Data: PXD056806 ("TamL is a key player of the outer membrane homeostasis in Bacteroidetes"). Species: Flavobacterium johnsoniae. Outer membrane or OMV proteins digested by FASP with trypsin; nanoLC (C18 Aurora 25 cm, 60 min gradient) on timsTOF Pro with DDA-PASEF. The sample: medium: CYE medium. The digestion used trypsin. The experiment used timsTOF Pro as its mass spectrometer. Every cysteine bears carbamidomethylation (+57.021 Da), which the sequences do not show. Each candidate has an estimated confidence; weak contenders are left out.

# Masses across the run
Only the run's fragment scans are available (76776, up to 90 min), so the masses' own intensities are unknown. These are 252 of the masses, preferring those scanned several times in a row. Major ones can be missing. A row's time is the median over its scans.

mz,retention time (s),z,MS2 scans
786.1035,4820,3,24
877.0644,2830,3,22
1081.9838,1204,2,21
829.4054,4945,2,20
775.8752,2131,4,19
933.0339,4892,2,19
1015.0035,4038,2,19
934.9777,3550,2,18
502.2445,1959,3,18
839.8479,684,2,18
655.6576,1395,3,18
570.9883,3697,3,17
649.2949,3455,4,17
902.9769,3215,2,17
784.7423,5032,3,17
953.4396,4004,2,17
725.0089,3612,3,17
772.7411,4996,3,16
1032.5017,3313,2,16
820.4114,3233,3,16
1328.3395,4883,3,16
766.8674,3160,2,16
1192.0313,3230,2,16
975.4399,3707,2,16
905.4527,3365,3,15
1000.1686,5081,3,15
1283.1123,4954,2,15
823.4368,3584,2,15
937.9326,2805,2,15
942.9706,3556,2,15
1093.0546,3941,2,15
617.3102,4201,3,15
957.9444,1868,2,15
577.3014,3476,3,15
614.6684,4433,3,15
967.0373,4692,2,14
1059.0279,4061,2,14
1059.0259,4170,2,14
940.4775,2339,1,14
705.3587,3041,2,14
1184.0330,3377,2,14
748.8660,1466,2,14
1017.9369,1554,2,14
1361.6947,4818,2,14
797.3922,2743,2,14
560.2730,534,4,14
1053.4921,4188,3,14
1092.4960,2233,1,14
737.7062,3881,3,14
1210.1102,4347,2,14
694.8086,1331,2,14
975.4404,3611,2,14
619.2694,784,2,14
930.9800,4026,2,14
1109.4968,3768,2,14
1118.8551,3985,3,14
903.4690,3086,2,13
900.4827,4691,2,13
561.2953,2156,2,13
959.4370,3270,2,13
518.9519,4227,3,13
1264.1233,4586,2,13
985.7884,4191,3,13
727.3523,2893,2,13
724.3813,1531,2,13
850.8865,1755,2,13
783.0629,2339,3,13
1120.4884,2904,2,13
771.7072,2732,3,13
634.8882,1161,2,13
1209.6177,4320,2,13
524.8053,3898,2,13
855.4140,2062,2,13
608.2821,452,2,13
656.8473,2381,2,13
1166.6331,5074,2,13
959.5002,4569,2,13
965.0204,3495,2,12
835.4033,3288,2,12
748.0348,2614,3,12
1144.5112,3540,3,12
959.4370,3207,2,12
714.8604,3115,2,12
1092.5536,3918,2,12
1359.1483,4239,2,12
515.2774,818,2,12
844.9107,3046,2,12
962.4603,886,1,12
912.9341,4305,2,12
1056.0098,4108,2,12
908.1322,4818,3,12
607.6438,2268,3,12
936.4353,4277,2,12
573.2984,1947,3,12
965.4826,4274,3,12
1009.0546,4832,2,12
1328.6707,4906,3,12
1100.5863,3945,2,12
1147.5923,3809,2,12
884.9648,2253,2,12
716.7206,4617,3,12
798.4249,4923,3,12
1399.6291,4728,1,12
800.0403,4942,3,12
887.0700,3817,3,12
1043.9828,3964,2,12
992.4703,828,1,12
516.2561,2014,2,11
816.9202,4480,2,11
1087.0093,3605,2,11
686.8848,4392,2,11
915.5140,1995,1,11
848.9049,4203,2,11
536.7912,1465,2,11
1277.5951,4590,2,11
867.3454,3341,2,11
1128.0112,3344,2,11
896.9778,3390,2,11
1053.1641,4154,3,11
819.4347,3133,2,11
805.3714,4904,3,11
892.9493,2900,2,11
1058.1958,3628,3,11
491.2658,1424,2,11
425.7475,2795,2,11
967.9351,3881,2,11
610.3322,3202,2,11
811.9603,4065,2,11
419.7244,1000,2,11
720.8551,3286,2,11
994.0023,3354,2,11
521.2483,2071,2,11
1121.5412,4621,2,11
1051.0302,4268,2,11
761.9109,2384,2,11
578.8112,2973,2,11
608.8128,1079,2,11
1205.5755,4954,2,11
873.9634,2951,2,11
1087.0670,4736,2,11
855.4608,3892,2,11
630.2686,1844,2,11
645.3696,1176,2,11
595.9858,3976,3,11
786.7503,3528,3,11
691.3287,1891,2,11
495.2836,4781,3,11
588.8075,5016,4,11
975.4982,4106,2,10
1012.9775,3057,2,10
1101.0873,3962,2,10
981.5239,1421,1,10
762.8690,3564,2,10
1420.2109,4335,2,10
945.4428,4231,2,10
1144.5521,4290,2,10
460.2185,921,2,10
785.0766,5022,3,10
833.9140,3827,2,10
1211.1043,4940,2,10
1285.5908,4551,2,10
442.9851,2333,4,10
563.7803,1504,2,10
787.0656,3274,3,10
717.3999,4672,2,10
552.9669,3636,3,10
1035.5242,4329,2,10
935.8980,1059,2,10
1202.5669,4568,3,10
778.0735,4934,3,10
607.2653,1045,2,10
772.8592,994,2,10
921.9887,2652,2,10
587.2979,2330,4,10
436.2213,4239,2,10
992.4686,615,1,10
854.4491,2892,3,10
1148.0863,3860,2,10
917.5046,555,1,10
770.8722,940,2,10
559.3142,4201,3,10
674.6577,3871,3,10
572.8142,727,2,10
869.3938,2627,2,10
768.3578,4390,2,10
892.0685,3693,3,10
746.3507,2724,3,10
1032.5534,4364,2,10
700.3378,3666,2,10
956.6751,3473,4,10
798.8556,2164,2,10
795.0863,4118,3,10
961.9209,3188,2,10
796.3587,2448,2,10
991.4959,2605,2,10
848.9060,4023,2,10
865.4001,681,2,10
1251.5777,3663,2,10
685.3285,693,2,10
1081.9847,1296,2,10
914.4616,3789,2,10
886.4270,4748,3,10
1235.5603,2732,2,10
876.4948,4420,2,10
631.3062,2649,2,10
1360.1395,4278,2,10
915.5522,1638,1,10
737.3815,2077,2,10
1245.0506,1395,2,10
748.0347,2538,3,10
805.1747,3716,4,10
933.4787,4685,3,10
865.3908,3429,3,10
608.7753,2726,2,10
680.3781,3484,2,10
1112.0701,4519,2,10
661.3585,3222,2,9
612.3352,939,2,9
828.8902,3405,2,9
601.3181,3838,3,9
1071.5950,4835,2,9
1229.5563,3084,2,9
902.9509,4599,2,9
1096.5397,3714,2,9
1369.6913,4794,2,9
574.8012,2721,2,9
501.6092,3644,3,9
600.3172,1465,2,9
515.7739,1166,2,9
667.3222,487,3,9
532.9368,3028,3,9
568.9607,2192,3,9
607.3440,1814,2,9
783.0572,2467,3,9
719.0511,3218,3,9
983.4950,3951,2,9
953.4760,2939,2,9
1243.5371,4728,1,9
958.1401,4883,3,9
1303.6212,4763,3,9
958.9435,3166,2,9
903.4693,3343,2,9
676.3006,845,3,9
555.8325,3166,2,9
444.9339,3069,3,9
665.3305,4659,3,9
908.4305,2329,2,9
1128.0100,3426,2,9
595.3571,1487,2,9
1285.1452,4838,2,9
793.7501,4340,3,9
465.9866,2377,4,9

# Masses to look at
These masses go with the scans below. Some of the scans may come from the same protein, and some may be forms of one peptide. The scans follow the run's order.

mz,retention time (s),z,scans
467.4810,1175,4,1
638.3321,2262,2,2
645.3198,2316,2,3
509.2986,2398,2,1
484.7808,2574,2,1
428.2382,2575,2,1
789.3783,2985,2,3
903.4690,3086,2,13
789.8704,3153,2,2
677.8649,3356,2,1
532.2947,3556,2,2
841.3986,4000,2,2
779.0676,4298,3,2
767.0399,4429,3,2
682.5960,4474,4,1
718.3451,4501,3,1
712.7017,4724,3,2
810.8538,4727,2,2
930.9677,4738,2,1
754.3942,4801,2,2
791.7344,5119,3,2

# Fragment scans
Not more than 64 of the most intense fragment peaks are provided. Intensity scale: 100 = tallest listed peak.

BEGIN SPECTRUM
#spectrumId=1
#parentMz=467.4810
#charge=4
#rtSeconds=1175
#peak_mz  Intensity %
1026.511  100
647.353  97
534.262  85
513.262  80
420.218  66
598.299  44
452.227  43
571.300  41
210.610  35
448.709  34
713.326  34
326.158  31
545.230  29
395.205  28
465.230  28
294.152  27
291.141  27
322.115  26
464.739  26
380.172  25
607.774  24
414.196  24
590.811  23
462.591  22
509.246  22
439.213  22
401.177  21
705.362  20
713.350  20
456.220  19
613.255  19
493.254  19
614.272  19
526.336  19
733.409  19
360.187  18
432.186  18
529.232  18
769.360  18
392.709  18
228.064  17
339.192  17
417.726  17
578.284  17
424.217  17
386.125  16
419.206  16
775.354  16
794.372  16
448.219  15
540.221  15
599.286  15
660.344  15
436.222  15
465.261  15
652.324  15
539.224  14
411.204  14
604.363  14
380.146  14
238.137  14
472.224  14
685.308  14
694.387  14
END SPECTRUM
Hits:
  TGHVGFNEPGSHINSGTR, fairly high
From: Glucosamine-6-phosphate deaminase (nagB, A5FAF3)
Fragment annotation: 210.610: y4^2; 291.141: b6-H2O^2; 392.709: y7^2; 395.205: b4; 420.218: y4; 436.222: y8^2; 452.227: b5; 456.220: y9-NH3^2; 464.739: y9^2; 513.262: y10^2; 534.262: y5; 571.300: a6; 599.286: b6; 647.353: y6; 713.326: b7

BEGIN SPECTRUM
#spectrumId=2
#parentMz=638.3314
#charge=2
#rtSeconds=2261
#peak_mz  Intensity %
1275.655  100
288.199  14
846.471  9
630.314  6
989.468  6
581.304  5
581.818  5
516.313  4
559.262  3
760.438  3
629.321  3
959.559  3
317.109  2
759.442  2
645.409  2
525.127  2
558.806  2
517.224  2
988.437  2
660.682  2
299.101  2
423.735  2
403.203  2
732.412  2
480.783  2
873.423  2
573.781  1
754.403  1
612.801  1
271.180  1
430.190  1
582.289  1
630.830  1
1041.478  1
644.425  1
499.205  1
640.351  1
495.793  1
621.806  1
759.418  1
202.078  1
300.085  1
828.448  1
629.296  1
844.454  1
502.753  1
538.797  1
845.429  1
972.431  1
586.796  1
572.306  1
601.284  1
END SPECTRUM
Hits:
  SNDIDSLEVRK, low
From: a variant or close relative of Glucosamine-6-phosphate deaminase (nagB, A5FAF3), if the peptide is right
Fragment annotation: 299.101: b3-H2O; 300.085: b3-NH3; 317.109: b3; 423.735: y7^2; 430.190: b4; 629.321: precursor-H2O^2; 828.448: y7-H2O; 846.471: y7; 959.559: y8; 1275.655: precursor

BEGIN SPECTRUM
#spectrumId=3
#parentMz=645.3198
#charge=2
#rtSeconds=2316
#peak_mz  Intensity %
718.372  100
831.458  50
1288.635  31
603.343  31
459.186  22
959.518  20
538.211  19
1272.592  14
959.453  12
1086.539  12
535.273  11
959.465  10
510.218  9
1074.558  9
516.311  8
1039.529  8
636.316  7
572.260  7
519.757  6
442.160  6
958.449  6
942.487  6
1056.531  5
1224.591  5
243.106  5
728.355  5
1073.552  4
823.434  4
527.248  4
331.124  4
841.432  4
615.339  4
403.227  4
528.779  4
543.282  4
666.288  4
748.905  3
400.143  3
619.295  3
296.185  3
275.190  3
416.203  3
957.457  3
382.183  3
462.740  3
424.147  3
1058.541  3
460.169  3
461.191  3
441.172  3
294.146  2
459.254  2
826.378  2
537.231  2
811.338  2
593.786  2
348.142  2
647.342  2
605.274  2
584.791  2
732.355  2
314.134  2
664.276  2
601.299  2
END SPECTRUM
Hits:
  SENQIDSLEVR, high
From: Glucosamine-6-phosphate deaminase (nagB, A5FAF3)
Fragment annotation: 243.106: internal NQ; 331.124: b3; 403.227: y3; 441.172: b4-H2O; 442.160: b4-NH3; 459.186: b4; 516.311: y4; 528.779: y9-NH3^2; 572.260: b5; 603.343: y5; 636.316: precursor-H2O^2; 718.372: y6; 831.458: y7; 942.487: y8-NH3; 959.518: y8; 1056.531: y9-NH3; 1073.552: y9

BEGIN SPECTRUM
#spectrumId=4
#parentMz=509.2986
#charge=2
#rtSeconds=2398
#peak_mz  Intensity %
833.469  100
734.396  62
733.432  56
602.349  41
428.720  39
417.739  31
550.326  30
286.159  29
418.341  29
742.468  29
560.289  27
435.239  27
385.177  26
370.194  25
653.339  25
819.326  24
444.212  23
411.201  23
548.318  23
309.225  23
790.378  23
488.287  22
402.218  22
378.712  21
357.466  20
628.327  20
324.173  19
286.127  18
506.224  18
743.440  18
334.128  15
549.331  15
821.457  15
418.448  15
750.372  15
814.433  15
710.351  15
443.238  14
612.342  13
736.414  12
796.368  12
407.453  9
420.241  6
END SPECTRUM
Hits:
  AIVWLCKK, high
From: Glucosamine-6-phosphate deaminase (nagB, A5FAF3)
Fragment annotation: 435.239: y3; 548.318: y4; 734.396: y5; 833.469: y6

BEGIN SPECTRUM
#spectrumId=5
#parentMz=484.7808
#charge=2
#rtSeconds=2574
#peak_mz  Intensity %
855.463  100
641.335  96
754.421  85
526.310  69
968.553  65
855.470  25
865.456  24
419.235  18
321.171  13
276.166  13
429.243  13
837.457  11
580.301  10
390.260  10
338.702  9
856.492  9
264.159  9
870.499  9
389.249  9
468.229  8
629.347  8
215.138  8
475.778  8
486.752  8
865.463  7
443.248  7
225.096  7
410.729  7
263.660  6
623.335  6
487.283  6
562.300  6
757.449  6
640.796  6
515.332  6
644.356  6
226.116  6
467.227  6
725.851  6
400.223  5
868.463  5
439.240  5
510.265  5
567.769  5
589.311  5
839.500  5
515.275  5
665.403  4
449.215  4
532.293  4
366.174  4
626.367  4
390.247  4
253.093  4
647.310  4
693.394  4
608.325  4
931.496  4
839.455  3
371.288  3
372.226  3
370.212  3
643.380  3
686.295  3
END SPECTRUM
Hits:
  ITLDHITR, fairly high
From: Glucosamine-6-phosphate deaminase (nagB, A5FAF3)
Fragment annotation: 215.138: b2; 225.096: internal DH-CO; 253.093: internal DH; 263.660: y4^2; 276.166: y2; 321.171: y5^2; 366.174: internal LDH; 372.226: y3-NH3; 389.249: y3; 419.235: y7-H2O^2; 443.248: b4; 467.227: internal TLDH; 475.778: precursor-H2O^2; 526.310: y4; 562.300: b5-H2O; 580.301: b5; 623.335: y5-H2O; 641.335: y5; 693.394: b6; 754.421: y6; 837.457: y7-H2O; 855.470: y7; 968.553: precursor

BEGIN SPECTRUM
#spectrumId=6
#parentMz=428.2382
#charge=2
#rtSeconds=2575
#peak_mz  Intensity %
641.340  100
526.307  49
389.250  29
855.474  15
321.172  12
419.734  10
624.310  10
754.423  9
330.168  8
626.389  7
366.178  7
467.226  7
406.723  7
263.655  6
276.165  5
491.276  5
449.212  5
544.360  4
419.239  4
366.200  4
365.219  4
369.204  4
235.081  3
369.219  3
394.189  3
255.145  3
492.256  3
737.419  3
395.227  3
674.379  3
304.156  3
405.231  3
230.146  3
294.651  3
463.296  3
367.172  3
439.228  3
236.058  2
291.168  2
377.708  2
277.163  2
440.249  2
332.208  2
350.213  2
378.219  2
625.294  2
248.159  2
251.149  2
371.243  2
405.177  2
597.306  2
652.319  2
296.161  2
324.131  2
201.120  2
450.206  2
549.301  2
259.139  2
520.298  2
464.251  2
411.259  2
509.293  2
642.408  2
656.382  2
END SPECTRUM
Against scan 5, this peptide measures about 113.09 Da lighter. Recurring here: that scan's y2, y3, y4, y4^2, y5, y5^2 and y6. Moved by the same mass: scan 5's b4 to 330.168 (b3 here), b5 to 467.226 (b4 here).
Hits:
  TLDHITR, fairly high
From: Glucosamine-6-phosphate deaminase (nagB, A5FAF3)
Fragment annotation: 251.149: internal HI; 255.145: y4-NH3^2; 259.139: y2-NH3; 263.655: y4^2; 276.165: y2; 321.172: y5^2; 330.168: b3; 366.178: internal LDH; 369.204: y6-NH3^2; 371.243: y3-H2O; 377.708: y6^2; 389.250: y3; 419.239: precursor-H2O^2; 439.228: a4; 449.212: b4-H2O; 467.226: b4; 509.293: y4-NH3; 526.307: y4; 624.310: y5-NH3; 641.340: y5; 754.423: y6

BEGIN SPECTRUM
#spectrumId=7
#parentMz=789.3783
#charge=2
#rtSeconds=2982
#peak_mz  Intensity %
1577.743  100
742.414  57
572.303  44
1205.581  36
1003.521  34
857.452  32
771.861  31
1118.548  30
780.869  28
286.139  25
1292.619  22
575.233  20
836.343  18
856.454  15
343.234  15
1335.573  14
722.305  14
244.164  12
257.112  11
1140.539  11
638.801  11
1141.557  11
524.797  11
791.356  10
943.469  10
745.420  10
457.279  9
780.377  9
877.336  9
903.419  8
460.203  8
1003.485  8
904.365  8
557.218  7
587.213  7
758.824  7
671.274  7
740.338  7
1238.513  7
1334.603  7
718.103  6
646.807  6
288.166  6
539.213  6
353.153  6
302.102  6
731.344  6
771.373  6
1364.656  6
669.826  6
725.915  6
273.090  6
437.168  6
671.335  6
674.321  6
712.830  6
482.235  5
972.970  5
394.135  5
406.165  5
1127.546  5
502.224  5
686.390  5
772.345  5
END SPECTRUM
Hits:
  VDASSDFNGIDNVPK, high
From: Glucosamine-6-phosphate deaminase (nagB, A5FAF3)
Fragment annotation: 244.164: y2; 286.139: b3; 343.234: y3; 437.168: internal SSDF; 457.279: y4; 460.203: b5; 557.218: b6-H2O; 572.303: y5; 575.233: b6; 646.807: y12^2; 722.305: b7; 742.414: y7; 780.377: precursor-H2O^2; 780.869: precursor-NH3^2; 836.343: b8; 856.454: y8; 1003.521: y9; 1118.548: y10; 1205.581: y11; 1292.619: y12; 1334.603: b13; 1577.743: precursor

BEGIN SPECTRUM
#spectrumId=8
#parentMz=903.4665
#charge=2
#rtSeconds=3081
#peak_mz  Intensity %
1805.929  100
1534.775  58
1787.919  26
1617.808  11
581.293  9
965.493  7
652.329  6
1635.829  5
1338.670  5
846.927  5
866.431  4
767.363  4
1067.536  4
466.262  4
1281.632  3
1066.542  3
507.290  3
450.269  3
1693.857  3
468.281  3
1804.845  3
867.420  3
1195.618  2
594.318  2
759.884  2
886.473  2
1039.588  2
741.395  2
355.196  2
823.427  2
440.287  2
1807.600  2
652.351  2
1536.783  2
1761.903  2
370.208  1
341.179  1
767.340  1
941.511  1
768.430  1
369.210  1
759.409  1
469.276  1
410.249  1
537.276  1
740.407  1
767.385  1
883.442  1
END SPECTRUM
Hits: unknown

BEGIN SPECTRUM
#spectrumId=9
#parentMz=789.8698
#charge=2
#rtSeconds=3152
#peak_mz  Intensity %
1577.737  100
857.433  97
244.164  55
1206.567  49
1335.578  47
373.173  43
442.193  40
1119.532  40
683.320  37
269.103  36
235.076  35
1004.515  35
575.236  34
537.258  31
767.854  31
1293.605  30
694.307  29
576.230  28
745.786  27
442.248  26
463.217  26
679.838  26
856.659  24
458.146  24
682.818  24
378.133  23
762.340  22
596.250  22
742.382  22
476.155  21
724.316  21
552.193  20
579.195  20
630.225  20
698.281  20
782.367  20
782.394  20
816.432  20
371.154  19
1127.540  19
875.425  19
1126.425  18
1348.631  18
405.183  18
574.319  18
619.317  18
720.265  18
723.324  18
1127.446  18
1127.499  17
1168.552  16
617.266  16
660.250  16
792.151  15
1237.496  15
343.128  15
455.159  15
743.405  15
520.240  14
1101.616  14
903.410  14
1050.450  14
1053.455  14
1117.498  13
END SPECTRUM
Relative to scan 7, the neutral mass is about 0.98 Da heavier. The peaks in common include that scan's b6 and y2. Moved by the same mass: scan 7's b13 to 1335.578, y7 to 743.405, y8 to 857.433, y9 to 1004.515, y10 to 1119.532.
Hits:
  VDASSDFNGIDN[+0.9840]VPK, low
  VDASSDFN[+0.9840]GIDNVPK, very low
These differ only in where the modification sits.
From: Glucosamine-6-phosphate deaminase (nagB, A5FAF3)
Fragment annotation for the first candidate: 244.164: y2; 373.173: b4; 442.193: b5-H2O; 575.236: b6; 682.818: y13^2; 683.320: y13^2+i; 743.405: y7; 857.433: y8; 1004.515: y9; 1119.532: y10; 1206.567: y11; 1293.605: y12; 1335.578: b13

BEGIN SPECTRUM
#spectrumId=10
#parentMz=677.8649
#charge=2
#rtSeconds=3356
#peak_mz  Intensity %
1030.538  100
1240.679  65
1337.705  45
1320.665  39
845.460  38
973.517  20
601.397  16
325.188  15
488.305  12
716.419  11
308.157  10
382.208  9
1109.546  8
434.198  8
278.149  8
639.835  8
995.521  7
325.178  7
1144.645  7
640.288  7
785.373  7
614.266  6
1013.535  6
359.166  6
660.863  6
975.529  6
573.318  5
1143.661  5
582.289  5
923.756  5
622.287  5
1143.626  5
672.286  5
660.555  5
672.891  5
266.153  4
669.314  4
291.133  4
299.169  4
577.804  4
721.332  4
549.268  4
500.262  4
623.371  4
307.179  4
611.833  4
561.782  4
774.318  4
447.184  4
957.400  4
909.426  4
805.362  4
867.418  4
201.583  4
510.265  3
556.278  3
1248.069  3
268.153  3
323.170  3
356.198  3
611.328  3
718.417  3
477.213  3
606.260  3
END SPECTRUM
Hits:
  NPLGQEDIEIVK, high
From: Glucosamine-6-phosphate deaminase (nagB, A5FAF3)
Fragment annotation: 299.169: internal LGQ; 307.179: b3-H2O; 308.157: b3-NH3; 325.188: b3; 382.208: b4; 488.305: y4; 510.265: b5; 601.397: y5; 611.833: y11-H2O^2; 622.287: b6-NH3; 716.419: y6; 845.460: y7; 867.418: b8; 973.517: y8; 1030.538: y9; 1109.546: b10; 1143.626: y10; 1240.679: y11

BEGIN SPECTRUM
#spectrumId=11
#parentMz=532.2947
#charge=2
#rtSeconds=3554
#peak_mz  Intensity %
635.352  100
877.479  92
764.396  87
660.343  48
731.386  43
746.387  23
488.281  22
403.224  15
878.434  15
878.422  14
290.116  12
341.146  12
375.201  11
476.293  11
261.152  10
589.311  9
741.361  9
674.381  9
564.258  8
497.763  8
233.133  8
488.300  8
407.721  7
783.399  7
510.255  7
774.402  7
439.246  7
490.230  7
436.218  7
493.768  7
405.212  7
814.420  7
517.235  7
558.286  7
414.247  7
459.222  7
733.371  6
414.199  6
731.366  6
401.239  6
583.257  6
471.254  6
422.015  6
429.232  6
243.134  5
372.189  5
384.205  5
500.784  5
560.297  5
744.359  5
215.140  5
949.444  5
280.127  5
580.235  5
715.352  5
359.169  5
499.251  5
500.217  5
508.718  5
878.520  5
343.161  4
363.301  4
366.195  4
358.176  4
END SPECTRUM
Hits:
  SVIEFLNNK, high
From: Glucosamine-6-phosphate deaminase (nagB, A5FAF3)
Fragment annotation: 215.140: internal IE-CO; 243.134: internal IE; 261.152: y2; 358.176: y3-NH3; 375.201: y3; 401.239: a4; 429.232: b4; 439.246: y7^2; 471.254: y4-NH3; 488.281: y4; 558.286: b5-H2O; 635.352: y5; 746.387: y6-H2O; 764.396: y6; 877.479: y7

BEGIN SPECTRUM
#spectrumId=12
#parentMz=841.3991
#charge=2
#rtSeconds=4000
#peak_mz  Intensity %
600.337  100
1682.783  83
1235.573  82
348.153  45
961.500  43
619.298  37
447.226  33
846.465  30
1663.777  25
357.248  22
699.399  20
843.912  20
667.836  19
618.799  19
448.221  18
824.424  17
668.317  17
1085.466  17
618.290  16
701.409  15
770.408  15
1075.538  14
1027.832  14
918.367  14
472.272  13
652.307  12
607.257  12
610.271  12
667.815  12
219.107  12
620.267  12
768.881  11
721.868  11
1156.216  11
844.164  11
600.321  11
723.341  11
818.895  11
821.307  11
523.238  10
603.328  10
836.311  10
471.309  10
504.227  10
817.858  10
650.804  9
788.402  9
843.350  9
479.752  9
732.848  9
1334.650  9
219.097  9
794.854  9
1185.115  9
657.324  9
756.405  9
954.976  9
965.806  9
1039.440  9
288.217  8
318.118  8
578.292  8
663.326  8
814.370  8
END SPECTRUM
Hits:
  FAEVCNDFVGADLPK, high
From: Glucosamine-6-phosphate deaminase (nagB, A5FAF3)
Fragment annotation: 348.153: b3; 357.248: y3; 447.226: b4; 472.272: y4; 600.337: y6; 607.257: b5; 618.290: y11^2; 667.815: y12^2; 668.317: y12^2+i; 699.399: y7; 723.341: y13-H2O^2; 836.311: b7; 846.465: y8; 961.500: y9; 1075.538: y10; 1235.573: y11; 1334.650: y12

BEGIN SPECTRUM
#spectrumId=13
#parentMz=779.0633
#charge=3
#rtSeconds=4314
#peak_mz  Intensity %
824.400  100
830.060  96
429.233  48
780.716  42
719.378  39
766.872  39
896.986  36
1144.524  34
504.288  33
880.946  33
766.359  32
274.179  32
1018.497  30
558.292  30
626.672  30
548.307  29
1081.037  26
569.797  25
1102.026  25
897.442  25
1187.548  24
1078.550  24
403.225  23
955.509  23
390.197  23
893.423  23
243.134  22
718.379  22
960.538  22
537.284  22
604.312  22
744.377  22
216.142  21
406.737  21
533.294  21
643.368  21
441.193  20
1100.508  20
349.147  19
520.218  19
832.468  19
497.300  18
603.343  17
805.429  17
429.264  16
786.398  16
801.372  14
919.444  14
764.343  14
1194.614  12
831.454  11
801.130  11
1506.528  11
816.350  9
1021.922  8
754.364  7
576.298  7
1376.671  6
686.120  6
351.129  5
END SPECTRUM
Hits:
  SVIEFLNN[+0.9840]KSENQIDSLEVR, low
  SVIEFLNNKSEN[+0.9840]QIDSLEVR, low
  SVIEFLN[+0.9840]NKSENQIDSLEVR, very low
These differ only in where the modification sits.
From: Glucosamine-6-phosphate deaminase (nagB, A5FAF3)
Fragment annotation for the first candidate: 403.225: y3; 429.233: b4; 537.284: y9^2; 548.307: a5; 558.292: b5-H2O; 576.298: b5; 603.343: y5; 718.379: y6; 766.872: y13^2; 786.398: b7-NH3; 831.454: y7; 1018.497: y17^2; 1081.037: b19^2; 1376.671: b12

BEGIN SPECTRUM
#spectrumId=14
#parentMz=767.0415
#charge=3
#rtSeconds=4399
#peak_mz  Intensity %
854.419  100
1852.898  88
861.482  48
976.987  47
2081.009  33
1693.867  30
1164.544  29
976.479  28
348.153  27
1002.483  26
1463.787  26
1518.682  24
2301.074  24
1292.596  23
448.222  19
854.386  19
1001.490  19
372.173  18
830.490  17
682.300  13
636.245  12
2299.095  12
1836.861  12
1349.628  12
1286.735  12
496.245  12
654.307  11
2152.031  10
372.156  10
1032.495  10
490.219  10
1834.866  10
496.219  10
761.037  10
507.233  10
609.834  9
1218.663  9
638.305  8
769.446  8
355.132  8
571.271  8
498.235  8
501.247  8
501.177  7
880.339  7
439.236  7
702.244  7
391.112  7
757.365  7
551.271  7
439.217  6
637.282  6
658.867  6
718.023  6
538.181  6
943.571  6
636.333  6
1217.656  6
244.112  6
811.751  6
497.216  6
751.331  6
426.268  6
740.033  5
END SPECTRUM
Compared with scan 12, this peptide measures about 617.32 Da heavier. Shared peaks include scan 12's b3. Moved by the same mass, divided by the ion's charge: scan 12's y6 to 1217.656 (y11 here), y8 to 1463.787 (y13 here), y11 to 1852.898 (y16 here), y12^2 to 976.479 (y17^2 here).
Hits:
  FAEVCNDFVGADLPKDINFK, fairly high
From: Glucosamine-6-phosphate deaminase (nagB, A5FAF3)
Fragment annotation: 348.153: b3; 636.333: y5; 658.867: y12^2; 761.037: precursor-H2O^3; 861.482: y7; 976.479: y17^2; 976.987: y17^2+i; 1032.495: y18-NH3^2; 1217.656: y11; 1218.663: y11+i; 1463.787: y13; 1518.682: b14-NH3; 1834.866: y16-H2O; 1852.898: y16; 2081.009: y18; 2152.031: y19; 2299.095: precursor

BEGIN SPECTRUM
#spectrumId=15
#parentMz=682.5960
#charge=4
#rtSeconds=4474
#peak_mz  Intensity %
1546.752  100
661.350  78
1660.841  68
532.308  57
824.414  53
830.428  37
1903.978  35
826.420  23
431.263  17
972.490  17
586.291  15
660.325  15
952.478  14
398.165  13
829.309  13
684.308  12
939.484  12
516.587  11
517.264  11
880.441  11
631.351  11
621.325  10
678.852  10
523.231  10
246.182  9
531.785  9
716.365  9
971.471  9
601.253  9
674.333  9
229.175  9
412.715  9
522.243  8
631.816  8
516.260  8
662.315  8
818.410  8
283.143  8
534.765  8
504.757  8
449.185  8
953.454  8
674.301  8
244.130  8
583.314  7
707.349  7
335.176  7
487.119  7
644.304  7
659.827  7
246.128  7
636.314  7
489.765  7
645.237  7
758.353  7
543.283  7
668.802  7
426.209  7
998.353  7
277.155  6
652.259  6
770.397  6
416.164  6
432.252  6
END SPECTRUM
Hits:
  YIGLKDENTHFLDLPFYETGQVK, high
From: Glucosamine-6-phosphate deaminase (nagB, A5FAF3)
Fragment annotation: 244.130: internal KD; 246.182: y2; 277.155: b2; 412.715: y7^2; 431.263: y4; 516.260: b13^3; 532.308: y5; 534.765: y9^2; 586.291: b10^2; 659.827: b11^2; 661.350: y6; 707.349: b12-H2O^2; 716.365: b12^2; 770.397: y13-NH3^2; 824.414: y7; 830.428: b14^2; 952.478: b16^2; 953.454: y8-H2O; 971.471: y8; 1546.752: b13; 1903.978: b16

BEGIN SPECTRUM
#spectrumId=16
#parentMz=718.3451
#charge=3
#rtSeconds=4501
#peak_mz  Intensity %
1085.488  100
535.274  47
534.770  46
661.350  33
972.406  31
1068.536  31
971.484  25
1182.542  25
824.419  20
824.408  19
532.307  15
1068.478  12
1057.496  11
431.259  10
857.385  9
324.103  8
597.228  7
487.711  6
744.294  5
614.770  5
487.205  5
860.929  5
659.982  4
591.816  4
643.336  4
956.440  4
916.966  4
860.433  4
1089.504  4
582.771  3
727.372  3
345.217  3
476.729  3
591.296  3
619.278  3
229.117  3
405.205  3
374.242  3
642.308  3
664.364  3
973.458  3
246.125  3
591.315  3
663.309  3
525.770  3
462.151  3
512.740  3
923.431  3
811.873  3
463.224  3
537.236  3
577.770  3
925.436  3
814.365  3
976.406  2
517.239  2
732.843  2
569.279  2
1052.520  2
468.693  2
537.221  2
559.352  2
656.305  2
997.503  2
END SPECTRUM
Compared with scan 15, the neutral mass is about 574.34 Da lighter. Recurring here: scan 15's y4, y5, y6, y7, y8 and y9^2. Moved by the same mass: that scan's b13 to 972.406 (b8 here).
Hits:
  DENTHFLDLPFYETGQVK, high
From: Glucosamine-6-phosphate deaminase (nagB, A5FAF3)
Fragment annotation: 229.117: internal LD; 374.242: y3; 431.259: y4; 525.770: y9-H2O^2; 532.307: y5; 534.770: y9^2; 535.274: y9^2+i; 537.236: internal PFYE; 582.771: b10-H2O^2; 591.315: y10^2; 597.228: b5; 643.336: y6-H2O; 656.305: b11-H2O^2; 661.350: y6; 744.294: b6; 824.419: y7; 857.385: b7; 971.484: y8; 972.406: b8; 1057.496: a9; 1068.478: b9-NH3; 1068.536: y9; 1085.488: b9; 1182.542: b10

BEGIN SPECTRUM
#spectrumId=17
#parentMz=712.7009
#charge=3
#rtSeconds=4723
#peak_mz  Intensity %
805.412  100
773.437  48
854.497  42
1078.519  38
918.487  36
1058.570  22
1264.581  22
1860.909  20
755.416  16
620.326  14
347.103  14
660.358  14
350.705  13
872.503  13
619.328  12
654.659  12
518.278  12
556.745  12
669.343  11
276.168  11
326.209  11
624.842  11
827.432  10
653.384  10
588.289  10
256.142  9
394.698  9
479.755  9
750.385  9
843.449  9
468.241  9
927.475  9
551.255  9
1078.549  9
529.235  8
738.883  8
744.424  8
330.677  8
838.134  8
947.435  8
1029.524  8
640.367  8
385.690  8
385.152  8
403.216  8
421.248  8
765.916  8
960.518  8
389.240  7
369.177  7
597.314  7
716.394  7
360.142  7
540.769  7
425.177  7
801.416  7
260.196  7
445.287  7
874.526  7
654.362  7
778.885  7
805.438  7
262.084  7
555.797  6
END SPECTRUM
Hits:
  FKTPWLVGECIWTEELK, high
From: Glucosamine-6-phosphate deaminase (nagB, A5FAF3)
Fragment annotation: 260.196: y2; 276.168: b2; 330.677: b5^2; 347.103: internal GEC; 360.142: internal TEE; 389.240: y3; 394.698: y6-NH3^2; 403.216: y6^2; 518.278: y4; 619.328: y5; 660.358: b5; 738.883: y12^2; 750.385: b12-H2O^2; 755.416: b6-H2O; 773.437: b6; 805.412: y6; 854.497: b7-H2O; 872.503: b7; 918.487: y7; 1058.570: b9; 1078.519: y8; 1264.581: y10; 1860.909: y15

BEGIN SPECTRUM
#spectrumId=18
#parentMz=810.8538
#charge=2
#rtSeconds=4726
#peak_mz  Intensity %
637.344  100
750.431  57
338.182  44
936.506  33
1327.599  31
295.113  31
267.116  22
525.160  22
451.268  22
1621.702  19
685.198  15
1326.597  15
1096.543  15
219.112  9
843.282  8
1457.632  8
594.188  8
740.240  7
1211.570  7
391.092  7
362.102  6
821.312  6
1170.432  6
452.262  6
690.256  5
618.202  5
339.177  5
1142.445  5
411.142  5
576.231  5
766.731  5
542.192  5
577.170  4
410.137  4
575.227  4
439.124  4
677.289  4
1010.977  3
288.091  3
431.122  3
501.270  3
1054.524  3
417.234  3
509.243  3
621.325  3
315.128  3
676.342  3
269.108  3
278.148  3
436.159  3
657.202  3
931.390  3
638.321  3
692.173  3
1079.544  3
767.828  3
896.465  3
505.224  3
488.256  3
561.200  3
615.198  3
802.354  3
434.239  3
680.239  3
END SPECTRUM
Hits:
  YMDDCWLWLYR, high
From: Glucosamine-6-phosphate deaminase (nagB, A5FAF3)
Fragment annotation: 267.116: a2; 295.113: b2; 338.182: y2; 362.102: internal MDD; 391.092: internal DDC; 410.137: b3; 434.239: y3-NH3; 451.268: y3; 525.160: b4; 575.227: internal DCWL; 577.170: internal DDCW; 637.344: y4; 657.202: a5; 685.198: b5; 750.431: y5; 936.506: y6; 1096.543: y7; 1142.445: a8; 1170.432: b8; 1211.570: y8; 1326.597: y9; 1457.632: y10

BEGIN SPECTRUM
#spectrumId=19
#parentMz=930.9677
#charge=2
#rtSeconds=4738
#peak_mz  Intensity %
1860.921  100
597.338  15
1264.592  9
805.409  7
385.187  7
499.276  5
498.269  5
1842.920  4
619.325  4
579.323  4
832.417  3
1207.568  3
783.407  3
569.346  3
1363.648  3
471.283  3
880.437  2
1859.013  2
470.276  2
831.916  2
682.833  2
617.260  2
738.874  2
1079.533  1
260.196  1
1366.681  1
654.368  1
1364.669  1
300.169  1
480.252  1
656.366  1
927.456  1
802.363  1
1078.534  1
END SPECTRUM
Compared with scan 17, the neutral mass is about 275.16 Da lighter. Recurring here: that scan's y2, y5, y6, y8, y10 and y12^2. Moved by the same mass: that scan's b6 to 498.269 (b4 here), b7 to 597.338 (b5 here), b9 to 783.407 (b7 here).
Hits:
  TPWLVGECIWTEELK, high
From: Glucosamine-6-phosphate deaminase (nagB, A5FAF3)
Fragment annotation: 260.196: y2; 385.187: b3; 470.276: a4; 480.252: b4-H2O; 498.269: b4; 569.346: a5; 579.323: b5-H2O; 597.338: b5; 619.325: y5; 654.368: b6; 738.874: y12^2; 783.407: b7; 805.409: y6; 831.916: y13^2; 832.417: y13^2+i; 880.437: y14^2; 1078.534: y8; 1079.533: y8+i; 1207.568: y9; 1264.592: y10; 1363.648: y11; 1860.921: precursor

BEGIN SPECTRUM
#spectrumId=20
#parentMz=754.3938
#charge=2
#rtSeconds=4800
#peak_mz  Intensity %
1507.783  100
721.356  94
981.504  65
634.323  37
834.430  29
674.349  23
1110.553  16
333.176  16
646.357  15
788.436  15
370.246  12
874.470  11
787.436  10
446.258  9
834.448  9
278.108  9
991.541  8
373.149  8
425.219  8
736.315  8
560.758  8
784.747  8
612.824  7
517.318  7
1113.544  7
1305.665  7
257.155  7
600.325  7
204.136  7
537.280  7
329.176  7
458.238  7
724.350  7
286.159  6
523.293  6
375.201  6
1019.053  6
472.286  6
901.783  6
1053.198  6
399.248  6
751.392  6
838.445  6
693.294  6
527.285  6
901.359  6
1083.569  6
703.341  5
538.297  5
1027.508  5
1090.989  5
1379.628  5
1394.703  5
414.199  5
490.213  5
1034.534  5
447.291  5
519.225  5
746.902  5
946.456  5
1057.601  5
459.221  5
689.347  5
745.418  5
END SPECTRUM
Hits:
  LGGGLEFISGMLEGK, high
From: DoxX family protein (Fjoh_3963, A5FCV2)
Fragment annotation: 204.136: y2; 333.176: y3; 446.258: y4; 527.285: b6; 634.323: y6; 646.357: a7; 674.349: b7; 689.347: y14-NH3^2; 703.341: y7-H2O; 721.356: y7; 787.436: b8; 834.430: y8; 874.470: b9; 981.504: y9; 1110.553: y10; 1394.703: y14; 1507.783: precursor

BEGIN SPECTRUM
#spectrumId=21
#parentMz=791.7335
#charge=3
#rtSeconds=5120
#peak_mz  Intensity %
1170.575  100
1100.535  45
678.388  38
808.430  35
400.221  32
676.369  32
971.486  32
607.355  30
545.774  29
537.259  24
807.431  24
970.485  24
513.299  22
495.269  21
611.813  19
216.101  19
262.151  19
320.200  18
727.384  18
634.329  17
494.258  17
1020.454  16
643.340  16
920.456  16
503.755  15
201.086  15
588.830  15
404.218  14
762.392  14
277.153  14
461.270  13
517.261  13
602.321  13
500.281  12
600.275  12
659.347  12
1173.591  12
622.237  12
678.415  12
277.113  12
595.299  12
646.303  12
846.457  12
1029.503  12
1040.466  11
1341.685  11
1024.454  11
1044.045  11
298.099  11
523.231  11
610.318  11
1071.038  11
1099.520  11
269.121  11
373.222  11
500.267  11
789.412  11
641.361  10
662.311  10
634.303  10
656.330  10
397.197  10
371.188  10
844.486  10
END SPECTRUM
Hits:
  NTAILYDELGLAEYEAIEAFK, high
From: Glucosamine-6-phosphate deaminase (nagB, A5FAF3)
Fragment annotation: 216.101: b2; 269.121: b3-H2O; 277.153: y2-NH3; 400.221: b4; 404.218: y7^2; 494.258: y4; 513.299: b5; 607.355: y5; 659.347: b6-NH3; 676.369: b6; 678.388: y6; 727.384: y13^2; 789.412: y7-H2O; 807.431: y7; 970.485: y8; 1044.045: y18^2; 1071.038: y19-NH3^2; 1099.520: y9; 1170.575: y10

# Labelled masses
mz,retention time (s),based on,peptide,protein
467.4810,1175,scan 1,TGHVGFNEPGSHINSGTR,nagB
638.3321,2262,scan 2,SNDIDSLEVRK (uncertain),"a variant or close relative of nagB, if the peptide is right"
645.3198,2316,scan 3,SENQIDSLEVR,nagB
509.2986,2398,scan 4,AIVWLCKK,nagB
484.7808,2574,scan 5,ITLDHITR,nagB
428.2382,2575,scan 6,TLDHITR,nagB
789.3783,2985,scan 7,VDASSDFNGIDNVPK,nagB
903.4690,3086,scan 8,not assigned,-
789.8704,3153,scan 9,VDASSDFNGIDN[+0.9840]VPK (site uncertain),nagB
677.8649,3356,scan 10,NPLGQEDIEIVK,nagB
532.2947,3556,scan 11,SVIEFLNNK,nagB
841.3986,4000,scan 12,FAEVCNDFVGADLPK,nagB
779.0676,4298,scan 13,SVIEFLNN[+0.9840]KSENQIDSLEVR (site uncertain),nagB
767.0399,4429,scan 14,FAEVCNDFVGADLPKDINFK,nagB
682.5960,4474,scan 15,YIGLKDENTHFLDLPFYETGQVK,nagB
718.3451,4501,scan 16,DENTHFLDLPFYETGQVK,nagB
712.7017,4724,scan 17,FKTPWLVGECIWTEELK,nagB
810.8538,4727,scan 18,YMDDCWLWLYR,nagB
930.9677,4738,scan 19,TPWLVGECIWTEELK,nagB
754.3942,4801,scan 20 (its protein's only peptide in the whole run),LGGGLEFISGMLEGK,DoxX family protein (A5FCV2) (rests on one peptide)
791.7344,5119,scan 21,NTAILYDELGLAEYEAIEAFK,nagB

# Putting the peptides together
- Scans 1, 3, 4, 5, 6, 7, 9, 10, 11, 12, 13, 14, 15, 16, 17, 18, 19 and 21: 17 peptides of Glucosamine-6-phosphate deaminase (nagB, A5FAF3). These scans cover residues 164-181, 183-205, 272-288, 291-298, 415-454, 471-493, 495-506, 549-559 and 618-638 of its 642 residues. Scan 2 may belong here too.